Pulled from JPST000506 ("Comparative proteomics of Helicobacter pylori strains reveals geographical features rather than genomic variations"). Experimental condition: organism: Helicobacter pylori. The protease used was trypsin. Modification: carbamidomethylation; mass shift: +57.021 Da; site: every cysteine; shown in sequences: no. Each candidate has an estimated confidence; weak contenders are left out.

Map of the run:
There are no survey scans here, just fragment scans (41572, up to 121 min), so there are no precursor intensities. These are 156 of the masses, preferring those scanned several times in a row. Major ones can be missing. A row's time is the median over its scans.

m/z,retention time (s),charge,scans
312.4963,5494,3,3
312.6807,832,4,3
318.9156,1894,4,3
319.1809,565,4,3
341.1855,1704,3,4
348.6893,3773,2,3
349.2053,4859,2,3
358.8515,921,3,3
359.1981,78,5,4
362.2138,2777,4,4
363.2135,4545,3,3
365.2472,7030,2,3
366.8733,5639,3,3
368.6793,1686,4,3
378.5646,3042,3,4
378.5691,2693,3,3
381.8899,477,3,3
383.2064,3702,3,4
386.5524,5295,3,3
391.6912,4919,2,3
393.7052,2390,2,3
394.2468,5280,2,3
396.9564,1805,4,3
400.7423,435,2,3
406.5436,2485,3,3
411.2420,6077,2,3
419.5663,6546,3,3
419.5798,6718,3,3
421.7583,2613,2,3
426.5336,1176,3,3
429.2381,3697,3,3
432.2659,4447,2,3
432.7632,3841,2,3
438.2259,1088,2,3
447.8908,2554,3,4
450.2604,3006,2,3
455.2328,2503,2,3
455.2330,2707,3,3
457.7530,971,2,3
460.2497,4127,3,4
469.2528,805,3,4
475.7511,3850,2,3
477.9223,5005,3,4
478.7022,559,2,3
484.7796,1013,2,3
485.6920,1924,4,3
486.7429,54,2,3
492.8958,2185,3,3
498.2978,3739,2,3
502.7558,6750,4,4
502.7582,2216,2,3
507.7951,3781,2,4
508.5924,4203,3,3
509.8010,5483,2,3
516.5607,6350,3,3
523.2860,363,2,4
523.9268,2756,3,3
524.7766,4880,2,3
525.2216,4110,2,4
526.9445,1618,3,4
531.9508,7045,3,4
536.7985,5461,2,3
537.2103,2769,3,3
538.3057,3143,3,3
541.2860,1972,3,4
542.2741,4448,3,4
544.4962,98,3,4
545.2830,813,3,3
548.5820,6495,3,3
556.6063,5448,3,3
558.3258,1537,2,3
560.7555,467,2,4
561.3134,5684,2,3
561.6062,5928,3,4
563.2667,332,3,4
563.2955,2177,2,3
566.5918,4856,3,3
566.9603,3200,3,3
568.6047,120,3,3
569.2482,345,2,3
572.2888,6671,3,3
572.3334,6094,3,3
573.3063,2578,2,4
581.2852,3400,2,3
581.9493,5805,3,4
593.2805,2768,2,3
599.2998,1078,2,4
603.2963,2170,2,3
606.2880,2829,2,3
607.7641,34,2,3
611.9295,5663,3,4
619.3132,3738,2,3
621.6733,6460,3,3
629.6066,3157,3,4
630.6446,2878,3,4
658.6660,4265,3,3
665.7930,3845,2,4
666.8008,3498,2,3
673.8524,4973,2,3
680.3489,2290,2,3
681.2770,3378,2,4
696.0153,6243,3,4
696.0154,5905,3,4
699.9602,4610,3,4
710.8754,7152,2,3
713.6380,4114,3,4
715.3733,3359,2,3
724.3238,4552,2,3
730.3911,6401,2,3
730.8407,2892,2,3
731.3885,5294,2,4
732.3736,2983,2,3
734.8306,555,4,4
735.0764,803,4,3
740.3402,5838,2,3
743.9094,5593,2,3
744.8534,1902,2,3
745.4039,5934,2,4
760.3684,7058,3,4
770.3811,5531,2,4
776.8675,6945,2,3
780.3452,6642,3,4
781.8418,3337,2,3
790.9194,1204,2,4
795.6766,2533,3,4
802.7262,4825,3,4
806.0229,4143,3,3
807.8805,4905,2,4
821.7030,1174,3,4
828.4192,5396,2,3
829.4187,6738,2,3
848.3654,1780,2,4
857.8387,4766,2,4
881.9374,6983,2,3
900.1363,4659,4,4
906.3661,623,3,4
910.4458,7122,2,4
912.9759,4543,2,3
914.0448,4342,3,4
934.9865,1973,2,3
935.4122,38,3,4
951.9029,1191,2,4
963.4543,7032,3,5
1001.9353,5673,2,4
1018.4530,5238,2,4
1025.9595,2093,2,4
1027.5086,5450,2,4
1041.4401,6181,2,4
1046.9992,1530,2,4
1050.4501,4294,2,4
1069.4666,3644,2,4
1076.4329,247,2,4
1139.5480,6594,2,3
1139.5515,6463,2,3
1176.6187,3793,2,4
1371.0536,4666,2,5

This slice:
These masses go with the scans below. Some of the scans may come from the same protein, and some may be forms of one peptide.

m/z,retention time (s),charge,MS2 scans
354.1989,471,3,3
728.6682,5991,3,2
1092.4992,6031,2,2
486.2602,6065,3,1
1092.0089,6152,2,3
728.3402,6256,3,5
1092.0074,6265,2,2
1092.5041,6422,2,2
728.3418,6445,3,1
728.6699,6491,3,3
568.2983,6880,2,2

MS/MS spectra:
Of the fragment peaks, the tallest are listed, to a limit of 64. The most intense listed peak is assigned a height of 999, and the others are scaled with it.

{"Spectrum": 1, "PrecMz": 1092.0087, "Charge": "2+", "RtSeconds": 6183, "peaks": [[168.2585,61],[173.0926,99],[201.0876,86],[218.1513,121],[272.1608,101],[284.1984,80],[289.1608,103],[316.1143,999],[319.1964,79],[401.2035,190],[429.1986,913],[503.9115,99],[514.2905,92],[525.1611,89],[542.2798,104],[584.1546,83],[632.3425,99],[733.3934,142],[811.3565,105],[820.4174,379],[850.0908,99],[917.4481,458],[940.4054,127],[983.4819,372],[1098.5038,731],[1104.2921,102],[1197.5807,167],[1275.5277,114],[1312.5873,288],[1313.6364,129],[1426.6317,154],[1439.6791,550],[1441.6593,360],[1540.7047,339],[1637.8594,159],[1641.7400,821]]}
What each peak is:
- 218.1513: y2+ +AK
- 319.1964: y3+ +T
- 632.3425: y6+ +NQA
- 733.3934: y7+ +T
- 820.4174: y8+ +S
- 983.4819: y9+ +Y
- 1098.5038: y10+ +D
- 1197.5807: y11+ +V
- 1312.5873: y12+ +D
- 1426.6317: y13+ +N
- 1540.7047: y14+ +N
- 1641.7400: y15+ +T
- 201.0876: b2+ +AE
- 316.1143: b3+ +D
- 429.1986: b4+ +L
- 542.2798: b5+ +I
- 173.0926: a2+
- 401.2035: a4+
- 514.2905: a5+
Assignment: AEDLITNNDVDYSTNQATAK
Reliability: firm

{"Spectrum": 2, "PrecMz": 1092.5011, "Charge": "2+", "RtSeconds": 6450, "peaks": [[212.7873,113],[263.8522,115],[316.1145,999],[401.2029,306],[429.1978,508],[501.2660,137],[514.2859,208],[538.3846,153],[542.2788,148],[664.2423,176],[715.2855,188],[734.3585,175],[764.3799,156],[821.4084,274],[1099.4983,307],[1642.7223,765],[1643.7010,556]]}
Against scan 1, this peptide measures about 0.98 Da heavier. Shared peaks include scan 1's b3+, b4+ and b5+. Shifted by that mass: scan 1's y8+ to 821.4084, y10+ to 1099.4983, y15+ to 1642.7223.
What each peak is:
- 734.3585: y7+
- 821.4084: y8+ +S
- 1099.4983: y10+ +DY
- 1642.7223: y15+
- 316.1145: b3+ +AED
- 429.1978: b4+ +L
- 542.2788: b5+ +I
- 501.2660: y5-NH3+
- 401.2029: a4+
- 514.2859: a5+
Assignment: AEDLITNNDVDYSTN(+0.98)QATAK
Reliability: fair
Alternative assignments: AEDLITNNDVDYSTNQ(+0.98)ATAK (speculative)
The peaks do not settle the modification site.

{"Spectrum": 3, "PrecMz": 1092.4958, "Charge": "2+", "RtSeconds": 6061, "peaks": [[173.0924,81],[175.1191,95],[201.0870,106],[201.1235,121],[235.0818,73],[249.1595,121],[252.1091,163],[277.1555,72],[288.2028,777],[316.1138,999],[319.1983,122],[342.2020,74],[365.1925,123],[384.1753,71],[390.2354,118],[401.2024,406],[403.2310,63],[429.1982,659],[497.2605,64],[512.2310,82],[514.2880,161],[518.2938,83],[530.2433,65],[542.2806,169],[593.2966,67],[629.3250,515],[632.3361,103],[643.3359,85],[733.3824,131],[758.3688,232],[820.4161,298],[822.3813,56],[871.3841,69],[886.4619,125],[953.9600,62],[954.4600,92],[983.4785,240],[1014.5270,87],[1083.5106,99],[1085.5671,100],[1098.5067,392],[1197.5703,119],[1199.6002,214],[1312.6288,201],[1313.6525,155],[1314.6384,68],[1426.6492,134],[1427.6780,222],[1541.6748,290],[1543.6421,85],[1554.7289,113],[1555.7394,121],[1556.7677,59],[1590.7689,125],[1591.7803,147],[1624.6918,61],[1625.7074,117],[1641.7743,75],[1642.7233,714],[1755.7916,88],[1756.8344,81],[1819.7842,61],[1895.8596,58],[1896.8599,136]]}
Relative to scan 1, the neutral mass is about 0.97 Da heavier. Recurring here: that scan's y3+, y6+, y7+, y8+, y9+, y10+, y11+ and y13+. Moved by the same mass: scan 1's y14+ to 1541.6748, y15+ to 1642.7233.
What each peak is:
- 319.1983: y3+ +TAK
- 390.2354: y4+ +A
- 518.2938: y5+ +Q
- 632.3361: y6+ +N
- 733.3824: y7+ +T
- 820.4161: y8+ +S
- 983.4785: y9+ +Y
- 1098.5067: y10+ +D
- 1197.5703: y11+ +V
- 1426.6492: y13+ +ND
- 1541.6748: y14+ +N(+0.98)
- 1642.7233: y15+ +T
- 1755.7916: y16+ +I
- 201.0870: b2+ +AE
- 316.1138: b3+ +D
- 429.1982: b4+ +L
- 542.2806: b5+ +I
- 643.3359: b6+ +T
- 201.1235: y2-NH3+
- 1624.6918: y15-H2O+
- 1625.7074: y15-NH3+
- 173.0924: a2+
- 401.2024: a4+
- 514.2880: a5+
- 342.2020: internal DLI
Assignment: AEDLITN(+0.98)NDVDYSTNQATAK
Reliability: firm

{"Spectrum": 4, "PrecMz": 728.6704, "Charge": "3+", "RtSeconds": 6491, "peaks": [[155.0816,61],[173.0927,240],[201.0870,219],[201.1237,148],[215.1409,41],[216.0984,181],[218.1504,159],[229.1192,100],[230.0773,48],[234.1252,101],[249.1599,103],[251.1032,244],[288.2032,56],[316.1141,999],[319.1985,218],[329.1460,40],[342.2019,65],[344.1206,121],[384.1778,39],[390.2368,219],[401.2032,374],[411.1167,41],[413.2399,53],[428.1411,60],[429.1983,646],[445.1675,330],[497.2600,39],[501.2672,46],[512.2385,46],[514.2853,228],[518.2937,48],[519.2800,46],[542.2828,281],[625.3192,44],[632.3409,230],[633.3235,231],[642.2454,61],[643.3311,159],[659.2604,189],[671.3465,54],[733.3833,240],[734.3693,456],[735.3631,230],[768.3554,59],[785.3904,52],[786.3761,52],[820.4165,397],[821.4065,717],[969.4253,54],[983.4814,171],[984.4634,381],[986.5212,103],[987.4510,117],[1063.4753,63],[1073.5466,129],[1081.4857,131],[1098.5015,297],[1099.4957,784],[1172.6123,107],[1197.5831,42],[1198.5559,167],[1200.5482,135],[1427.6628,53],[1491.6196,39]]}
The same neutral mass as scan 3, in a different charge state, but 7 min later. A modification may sit on another residue here, which would move the fragments between the two sites. Shared peaks include that scan's b2+, b3+, b4+, b5+, b6+, y3+, y4+ and y5+.
What each peak is:
- 218.1504: y2+ +AK
- 319.1985: y3+ +T
- 390.2368: y4+ +A
- 518.2937: y5+ +Q
- 633.3235: y6+ +N(+0.98)
- 734.3693: y7+ +T
- 821.4065: y8+ +S
- 984.4634: y9+ +Y
- 1099.4957: y10+ +D
- 1198.5559: y11+ +V
- 201.0870: b2+ +AE
- 316.1141: b3+ +D
- 429.1983: b4+ +L
- 542.2828: b5+ +I
- 643.3311: b6+ +T
- 1200.5482: b11+
- 201.1237: y2-NH3+
- 501.2672: y5-NH3+
- 1081.4857: y10-H2O+
- 625.3192: b6-H2O+
- 969.4253: b9-NH3+
- 173.0927: a2+
- 401.2032: a4+
- 514.2853: a5+
- 215.1409: internal IT
- 216.0984: internal TN
- 229.1192: internal DL
- 230.0773: internal ND
- 251.1032: internal YS
- 329.1460: internal NDV
- 342.2019: internal DLI
- 344.1206: internal NND
- 445.1675: internal TNND
Assignment: AEDLITNNDVDYSTN(+0.98)QATAK
Reliability: fair
Alternative assignments: AEDLITNNDVDYSTNQ(+0.98)ATAK (speculative)
The peaks do not settle the modification site.

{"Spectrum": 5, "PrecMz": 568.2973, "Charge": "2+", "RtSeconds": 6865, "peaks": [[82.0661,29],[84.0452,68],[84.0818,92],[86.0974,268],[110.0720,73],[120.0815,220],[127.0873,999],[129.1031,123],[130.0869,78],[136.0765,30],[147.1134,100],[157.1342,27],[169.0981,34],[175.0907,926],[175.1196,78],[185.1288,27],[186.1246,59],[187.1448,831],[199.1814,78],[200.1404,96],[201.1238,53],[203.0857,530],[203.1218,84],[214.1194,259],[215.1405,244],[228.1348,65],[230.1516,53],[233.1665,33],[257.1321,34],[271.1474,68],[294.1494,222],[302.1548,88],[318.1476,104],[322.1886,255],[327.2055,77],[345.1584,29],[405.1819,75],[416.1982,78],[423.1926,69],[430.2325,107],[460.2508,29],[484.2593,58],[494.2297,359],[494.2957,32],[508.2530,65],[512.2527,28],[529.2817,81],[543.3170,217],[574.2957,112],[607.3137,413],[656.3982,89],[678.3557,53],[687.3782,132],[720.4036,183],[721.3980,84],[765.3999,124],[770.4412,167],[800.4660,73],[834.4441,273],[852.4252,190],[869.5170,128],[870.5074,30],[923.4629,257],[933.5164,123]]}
What each peak is:
- 147.1134: y1+ +K
- 294.1494: y2+ +M(+15.99)
- 423.1926: y3+ +E
- 494.2297: y4+ +A
- 607.3137: y5+ +L
- 720.4036: y6+ +I
- 834.4441: y7+ +N
- 933.5164: y8+ +V
- 203.0857: b2+ +AM
- 302.1548: b3+ +V
- 416.1982: b4+ +N
- 529.2817: b5+ +I
- 129.1031: y1-H2O+
- 130.0869: y1-NH3+
- 230.1516: y2-CH4SO+
- 405.1819: y3-H2O+
- 430.2325: y4-CH4SO+
- 543.3170: y5-CH4SO+
- 656.3982: y6-CH4SO+
- 770.4412: y7-CH4SO+
- 869.5170: y8-CH4SO+
- 512.2527: b5-NH3+
- 175.0907: a2+
- 327.2055: internal VNI
- 345.1584: internal MVN
- 84.0452: imm(E-H2O)
- 84.0818: imm(K-NH3)
- 86.0974: imm(L/I)
Assignment: AMVNILAEM(+15.99)K
Reliability: firm

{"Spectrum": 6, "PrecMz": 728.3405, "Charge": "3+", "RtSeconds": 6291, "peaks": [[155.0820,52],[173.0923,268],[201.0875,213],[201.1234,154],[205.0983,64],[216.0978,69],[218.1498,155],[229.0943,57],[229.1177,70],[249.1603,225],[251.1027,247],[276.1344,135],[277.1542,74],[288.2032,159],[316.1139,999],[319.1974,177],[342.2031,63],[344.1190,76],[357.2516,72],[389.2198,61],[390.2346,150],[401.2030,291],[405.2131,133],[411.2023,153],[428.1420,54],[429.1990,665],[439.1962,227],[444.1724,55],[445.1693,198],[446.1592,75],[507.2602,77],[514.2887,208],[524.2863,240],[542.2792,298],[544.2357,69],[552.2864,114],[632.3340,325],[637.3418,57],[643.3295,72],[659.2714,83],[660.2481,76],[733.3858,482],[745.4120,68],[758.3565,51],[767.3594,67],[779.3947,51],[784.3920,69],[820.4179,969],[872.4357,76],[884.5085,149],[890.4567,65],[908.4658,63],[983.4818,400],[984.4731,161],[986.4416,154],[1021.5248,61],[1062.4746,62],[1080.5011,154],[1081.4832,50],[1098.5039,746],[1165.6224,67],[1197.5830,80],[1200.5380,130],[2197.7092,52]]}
Same neutral mass as scan 1, at another charge, but 2 min later. The peaks in common include scan 1's y2+, y3+, y6+, y7+, y8+, y9+, y10+ and y11+.
What each peak is:
- 218.1498: y2+ +AK
- 319.1974: y3+ +T
- 390.2346: y4+ +A
- 632.3340: y6+ +NQ
- 733.3858: y7+ +T
- 820.4179: y8+ +S
- 983.4818: y9+ +Y
- 1098.5039: y10+ +D
- 1197.5830: y11+ +V
- 201.0875: b2+ +AE
- 316.1139: b3+ +D
- 429.1990: b4+ +L
- 542.2792: b5+ +I
- 643.3295: b6+ +T
- 986.4416: b9+ +NND
- 1200.5380: b11+ +VD
- 201.1234: y2-NH3+
- 1080.5011: y10-H2O+
- 1081.4832: y10-NH3+
- 173.0923: a2+
- 401.2030: a4+
- 514.2887: a5+
- 216.0978: internal TN
- 229.0943: internal NN
- 229.1177: internal DL
- 251.1027: internal YS
- 342.2031: internal DLI
- 344.1190: internal NND
- 444.1724: internal NDVD
- 445.1693: internal TNND
Assignment: AEDLITNNDVDYSTNQATAK
Reliability: firm

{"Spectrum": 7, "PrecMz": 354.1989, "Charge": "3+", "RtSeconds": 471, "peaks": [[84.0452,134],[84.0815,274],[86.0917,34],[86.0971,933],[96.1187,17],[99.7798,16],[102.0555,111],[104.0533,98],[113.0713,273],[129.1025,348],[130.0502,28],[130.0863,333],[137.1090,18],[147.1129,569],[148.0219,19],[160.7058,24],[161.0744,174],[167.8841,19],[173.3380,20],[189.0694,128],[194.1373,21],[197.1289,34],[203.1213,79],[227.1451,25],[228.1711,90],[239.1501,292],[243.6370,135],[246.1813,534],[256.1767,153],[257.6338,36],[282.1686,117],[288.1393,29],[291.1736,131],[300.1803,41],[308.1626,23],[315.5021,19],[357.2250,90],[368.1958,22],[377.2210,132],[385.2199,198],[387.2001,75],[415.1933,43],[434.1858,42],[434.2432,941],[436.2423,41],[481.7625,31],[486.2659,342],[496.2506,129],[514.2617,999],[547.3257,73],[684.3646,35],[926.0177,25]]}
What each peak is:
- 147.1129: y1+ +K
- 246.1813: y2+ +V
- 377.2210: y3+ +M
- 434.2432: y4+ +G
- 547.3257: y5+ +L
- 256.1767: b2+ +VR
- 385.2199: b3+ +E
- 514.2617: b4+ +E
- 257.6338: b4++
- 684.3646: b6+ +LG
- 129.1025: y1-H2O+
- 130.0863: y1-NH3+
- 228.1711: y2-H2O+
- 239.1501: b2-NH3+
- 368.1958: b3-NH3+
- 496.2506: b4-H2O+
- 357.2250: a3+
- 486.2659: a4+
- 161.0744: internal GM-CO
- 189.0694: internal GM
- 288.1393: internal GMV
- 415.1933: internal REE
- 84.0452: imm(E-H2O)
- 84.0815: imm(K-NH3)
- 86.0971: imm(L/I)
- 102.0555: imm(E)
- 104.0533: imm(M)
Assignment: VREELGMVK
Reliability: firm

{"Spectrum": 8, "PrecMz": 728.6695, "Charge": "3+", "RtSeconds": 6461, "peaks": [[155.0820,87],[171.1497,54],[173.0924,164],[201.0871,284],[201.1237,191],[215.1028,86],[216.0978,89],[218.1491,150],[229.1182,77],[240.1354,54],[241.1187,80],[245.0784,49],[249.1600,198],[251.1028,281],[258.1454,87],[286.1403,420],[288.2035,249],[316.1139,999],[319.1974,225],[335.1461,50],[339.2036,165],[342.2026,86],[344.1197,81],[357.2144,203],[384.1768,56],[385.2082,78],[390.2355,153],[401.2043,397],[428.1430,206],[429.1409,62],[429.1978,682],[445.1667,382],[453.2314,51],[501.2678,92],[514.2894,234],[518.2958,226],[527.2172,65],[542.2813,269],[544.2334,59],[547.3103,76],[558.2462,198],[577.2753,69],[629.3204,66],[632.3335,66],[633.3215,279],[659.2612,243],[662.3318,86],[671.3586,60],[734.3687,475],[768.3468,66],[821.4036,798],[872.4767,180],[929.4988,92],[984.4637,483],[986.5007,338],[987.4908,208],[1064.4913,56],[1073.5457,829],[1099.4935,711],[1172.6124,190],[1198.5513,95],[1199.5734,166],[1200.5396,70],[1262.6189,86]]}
Same neutral mass as scan 3, at another charge, but 7 min later. A modification may sit on another residue here, which would move the fragments between the two sites. The peaks in common include scan 3's b2+, b3+, b4+, b5+, y3+, y4+ and y5+.
What each peak is:
- 218.1491: y2+ +AK
- 319.1974: y3+ +T
- 390.2355: y4+ +A
- 518.2958: y5+ +Q
- 633.3215: y6+ +N(+0.98)
- 734.3687: y7+ +T
- 821.4036: y8+ +S
- 984.4637: y9+ +Y
- 1099.4935: y10+ +D
- 1198.5513: y11+ +V
- 201.0871: b2+ +AE
- 316.1139: b3+ +D
- 429.1978: b4+ +L
- 542.2813: b5+ +I
- 1200.5396: b11+
- 201.1237: y2-NH3+
- 501.2678: y5-NH3+
- 173.0924: a2+
- 401.2043: a4+
- 514.2894: a5+
- 215.1028: internal DV
- 216.0978: internal TN
- 229.1182: internal DL
- 245.0784: internal ED
- 251.1028: internal YS
- 342.2026: internal DLI
- 344.1197: internal NND
- 445.1667: internal TNND
Assignment: AEDLITNNDVDYSTN(+0.98)QATAK
Reliability: firm

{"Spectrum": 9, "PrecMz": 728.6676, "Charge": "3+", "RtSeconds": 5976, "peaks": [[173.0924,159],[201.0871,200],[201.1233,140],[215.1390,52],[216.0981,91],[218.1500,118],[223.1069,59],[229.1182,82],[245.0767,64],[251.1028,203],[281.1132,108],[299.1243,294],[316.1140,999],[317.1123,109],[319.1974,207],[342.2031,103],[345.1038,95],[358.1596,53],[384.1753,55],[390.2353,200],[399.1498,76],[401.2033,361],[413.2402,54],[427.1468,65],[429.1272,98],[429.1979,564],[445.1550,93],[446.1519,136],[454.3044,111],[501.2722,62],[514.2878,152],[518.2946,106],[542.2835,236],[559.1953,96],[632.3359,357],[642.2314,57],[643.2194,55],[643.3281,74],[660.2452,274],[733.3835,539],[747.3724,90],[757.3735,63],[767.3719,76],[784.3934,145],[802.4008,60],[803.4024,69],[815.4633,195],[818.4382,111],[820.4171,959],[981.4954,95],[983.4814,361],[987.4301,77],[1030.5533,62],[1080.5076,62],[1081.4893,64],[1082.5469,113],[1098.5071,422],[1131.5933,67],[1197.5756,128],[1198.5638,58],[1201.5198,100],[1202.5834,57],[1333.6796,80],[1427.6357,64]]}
The same neutral mass as scan 3, at another charge. A modification may sit on another residue here, which would move the fragments between the two sites. Recurring here: that scan's y4+, y5+, y6+, y7+, y8+, y9+, y10+ and y11+.
What each peak is:
- 218.1500: y2+ +AK
- 319.1974: y3+ +T
- 390.2353: y4+ +A
- 518.2946: y5+ +Q
- 632.3359: y6+ +N
- 733.3835: y7+ +T
- 820.4171: y8+ +S
- 983.4814: y9+ +Y
- 1098.5071: y10+ +D
- 1197.5756: y11+ +V
- 1427.6357: y13+ +N(+0.98)D
- 201.0871: b2+ +AE
- 316.1140: b3+ +D
- 429.1979: b4+ +L
- 542.2835: b5+ +I
- 643.3281: b6+ +T
- 757.3735: b7+ +N
- 987.4301: b9+ +N(+0.98)D
- 1201.5198: b11+ +VD
- 201.1233: y2-NH3+
- 501.2722: y5-NH3+
- 802.4008: y8-H2O+
- 1081.4893: y10-NH3+
- 173.0924: a2+
- 401.2033: a4+
- 514.2878: a5+
- 215.1390: internal IT
- 216.0981: internal TN
- 223.1069: internal YS-CO
- 229.1182: internal DL
- 245.0767: internal ED
- 251.1028: internal YS
- 342.2031: internal DLI
- 345.1038: internal NN(+0.98)D
- 358.1596: internal EDL
- 445.1550: internal N(+0.98)DVD
- 446.1519: internal TNN(+0.98)D
Assignment: AEDLITNN(+0.98)DVDYSTNQATAK
Reliability: good
Alternative assignments: AEDLITN(+0.98)NDVDYSTNQATAK (speculative)
The peaks do not settle the modification site.

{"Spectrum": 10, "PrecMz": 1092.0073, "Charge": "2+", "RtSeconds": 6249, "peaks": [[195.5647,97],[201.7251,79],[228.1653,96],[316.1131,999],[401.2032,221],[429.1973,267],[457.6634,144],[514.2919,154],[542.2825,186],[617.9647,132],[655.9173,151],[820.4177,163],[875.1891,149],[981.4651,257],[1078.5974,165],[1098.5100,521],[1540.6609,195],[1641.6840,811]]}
Same neutral mass as scan 6, in a different charge state. Shared peaks include scan 6's b3+, b4+, b5+, y8+ and y10+.
What each peak is:
- 820.4177: y8+
- 1098.5100: y10+ +DY
- 316.1131: b3+ +AED
- 429.1973: b4+ +L
- 542.2825: b5+ +I
- 401.2032: a4+
Assignment: AEDLITNNDVDYSTNQATAK
Reliability: good

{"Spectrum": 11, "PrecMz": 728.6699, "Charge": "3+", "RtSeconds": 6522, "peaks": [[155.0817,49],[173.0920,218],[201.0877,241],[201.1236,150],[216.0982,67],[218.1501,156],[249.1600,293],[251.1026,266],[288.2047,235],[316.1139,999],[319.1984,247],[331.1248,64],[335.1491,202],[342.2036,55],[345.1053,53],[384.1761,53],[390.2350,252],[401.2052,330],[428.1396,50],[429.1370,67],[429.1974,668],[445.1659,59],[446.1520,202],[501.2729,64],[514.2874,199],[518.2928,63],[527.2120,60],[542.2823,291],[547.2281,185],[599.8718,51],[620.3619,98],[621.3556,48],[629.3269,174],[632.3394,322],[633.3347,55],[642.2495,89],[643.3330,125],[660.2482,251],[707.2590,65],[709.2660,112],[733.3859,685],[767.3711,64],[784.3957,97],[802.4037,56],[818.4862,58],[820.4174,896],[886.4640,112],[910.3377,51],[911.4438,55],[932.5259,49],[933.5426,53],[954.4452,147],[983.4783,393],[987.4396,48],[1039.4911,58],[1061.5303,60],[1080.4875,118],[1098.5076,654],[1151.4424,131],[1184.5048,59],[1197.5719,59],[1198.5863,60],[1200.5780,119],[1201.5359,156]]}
What each peak is:
- 218.1501: y2+ +AK
- 319.1984: y3+ +T
- 390.2350: y4+ +A
- 518.2928: y5+ +Q
- 632.3394: y6+ +N
- 733.3859: y7+ +T
- 820.4174: y8+ +S
- 983.4783: y9+ +Y
- 1098.5076: y10+ +D
- 1197.5719: y11+ +V
- 201.0877: b2+ +AE
- 316.1139: b3+ +D
- 429.1974: b4+ +L
- 542.2823: b5+ +I
- 643.3330: b6+ +T
- 987.4396: b9+ +N(+0.98)ND
- 1201.5359: b11+ +VD
- 201.1236: y2-NH3+
- 501.2729: y5-NH3+
- 802.4037: y8-H2O+
- 1080.4875: y10-H2O+
- 1184.5048: b11-NH3+
- 173.0920: a2+
- 401.2052: a4+
- 514.2874: a5+
- 216.0982: internal TN
- 251.1026: internal YS
- 331.1248: internal TN(+0.98)N
- 342.2036: internal DLI
- 345.1053: internal N(+0.98)ND
- 446.1520: internal TN(+0.98)ND
Assignment: AEDLITN(+0.98)NDVDYSTNQATAK
Reliability: tentative
Alternative assignments: AEDLITNN(+0.98)DVDYSTNQATAK (tentative)
The peaks do not settle the modification site.

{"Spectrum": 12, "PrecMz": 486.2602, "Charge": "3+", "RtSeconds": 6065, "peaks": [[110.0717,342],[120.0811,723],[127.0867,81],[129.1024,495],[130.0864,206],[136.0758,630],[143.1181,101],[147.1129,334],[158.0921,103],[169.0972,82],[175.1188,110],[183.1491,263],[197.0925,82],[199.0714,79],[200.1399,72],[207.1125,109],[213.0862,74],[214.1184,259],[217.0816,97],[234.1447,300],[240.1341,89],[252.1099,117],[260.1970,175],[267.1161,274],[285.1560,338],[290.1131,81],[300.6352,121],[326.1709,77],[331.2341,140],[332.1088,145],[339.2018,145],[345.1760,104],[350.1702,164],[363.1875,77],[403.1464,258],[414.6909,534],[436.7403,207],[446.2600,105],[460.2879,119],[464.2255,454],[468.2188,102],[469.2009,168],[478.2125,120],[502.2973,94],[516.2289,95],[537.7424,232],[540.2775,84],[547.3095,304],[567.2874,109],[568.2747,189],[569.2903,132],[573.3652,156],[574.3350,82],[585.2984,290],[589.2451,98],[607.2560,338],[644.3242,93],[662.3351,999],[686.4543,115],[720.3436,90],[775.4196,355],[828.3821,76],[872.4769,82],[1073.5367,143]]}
What each peak is:
- 147.1129: y1+ +K
- 260.1970: y2+ +L
- 331.2341: y3+ +A
- 446.2600: y4+ +D
- 547.3095: y5+ +T
- 662.3351: y6+ +D
- 775.4196: y7+ +I
- 872.4769: y8+ +P
- 436.7403: y8++
- 214.1184: b2+ +VN
- 285.1560: b3+ +A
- 585.2984: b7+
- 129.1024: y1-H2O+
- 130.0864: y1-NH3+
- 644.3242: y6-H2O+
- 197.0925: b2-NH3+
- 567.2874: b7-H2O+
- 568.2747: b7-NH3+
- 326.1709: internal PID
- 332.1088: internal DTD
- 403.1464: internal DTDA
Assignment: VNAVSGGPIDTDALK
Reliability: firm

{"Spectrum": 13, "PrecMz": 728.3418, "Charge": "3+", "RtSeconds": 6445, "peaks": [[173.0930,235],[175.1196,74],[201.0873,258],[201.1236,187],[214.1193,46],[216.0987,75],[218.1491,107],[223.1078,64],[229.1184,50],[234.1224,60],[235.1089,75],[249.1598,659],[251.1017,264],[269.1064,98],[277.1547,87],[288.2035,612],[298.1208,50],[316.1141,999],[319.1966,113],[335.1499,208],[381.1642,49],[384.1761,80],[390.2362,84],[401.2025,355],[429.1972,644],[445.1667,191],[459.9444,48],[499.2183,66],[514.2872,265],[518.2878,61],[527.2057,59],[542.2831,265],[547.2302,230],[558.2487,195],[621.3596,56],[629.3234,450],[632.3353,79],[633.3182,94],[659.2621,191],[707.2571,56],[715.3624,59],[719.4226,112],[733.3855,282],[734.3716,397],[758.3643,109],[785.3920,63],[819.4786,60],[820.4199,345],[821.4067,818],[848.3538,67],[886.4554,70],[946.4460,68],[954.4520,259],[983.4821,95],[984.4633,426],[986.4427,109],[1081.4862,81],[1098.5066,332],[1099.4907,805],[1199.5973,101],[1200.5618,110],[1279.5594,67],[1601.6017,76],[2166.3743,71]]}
Same neutral mass as scan 1, at another charge, but 4 min later. Shared peaks include that scan's b5+, y2+, y3+, y6+, y7+, y8+, y9+ and y10+.
What each peak is:
- 218.1491: y2+ +AK
- 319.1966: y3+ +T
- 390.2362: y4+ +A
- 518.2878: y5+ +Q
- 632.3353: y6+ +N
- 733.3855: y7+ +T
- 820.4199: y8+ +S
- 983.4821: y9+ +Y
- 1098.5066: y10+ +D
- 201.0873: b2+ +AE
- 316.1141: b3+ +D
- 429.1972: b4+ +L
- 542.2831: b5+ +I
- 986.4427: b9+
- 201.1236: y2-NH3+
- 1081.4862: y10-NH3+
- 173.0930: a2+
- 401.2025: a4+
- 514.2872: a5+
- 445.1667: internal TNND
Assignment: AEDLITNNDVDYSTNQATAK
Reliability: firm

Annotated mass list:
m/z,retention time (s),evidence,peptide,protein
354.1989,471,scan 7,VREELGMVK,lpp20
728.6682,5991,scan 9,AEDLITNN(+0.98)DVDYSTNQATAK (site uncertain),lpp20
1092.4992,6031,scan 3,AEDLITN(+0.98)NDVDYSTNQATAK,lpp20
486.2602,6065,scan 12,VNAVSGGPIDTDALK,Enoyl-ACP reductase (A0ABD7CBZ4)
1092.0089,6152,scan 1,AEDLITNNDVDYSTNQATAK,lpp20
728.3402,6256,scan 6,AEDLITNNDVDYSTNQATAK,lpp20
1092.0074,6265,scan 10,AEDLITNNDVDYSTNQATAK,lpp20
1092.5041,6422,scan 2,AEDLITNNDVDYSTN(+0.98)QATAK (site uncertain),lpp20
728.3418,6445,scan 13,AEDLITNNDVDYSTNQATAK,lpp20
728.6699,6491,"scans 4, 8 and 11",AEDLITNNDVDYSTN(+0.98)QATAK,lpp20
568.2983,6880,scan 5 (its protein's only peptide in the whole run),AMVNILAEM(+15.99)K,X-Pro aminopeptidase (A0A2A6XI21) (rests on one peptide)

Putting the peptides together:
- Scans 1, 2, 3, 4, 6, 7, 8, 9, 10, 11 and 13: 2 peptides of LPP20 lipoprotein (lpp20, P0A0V0). These scans cover residues 69-88 and 166-174 of its 175 residues.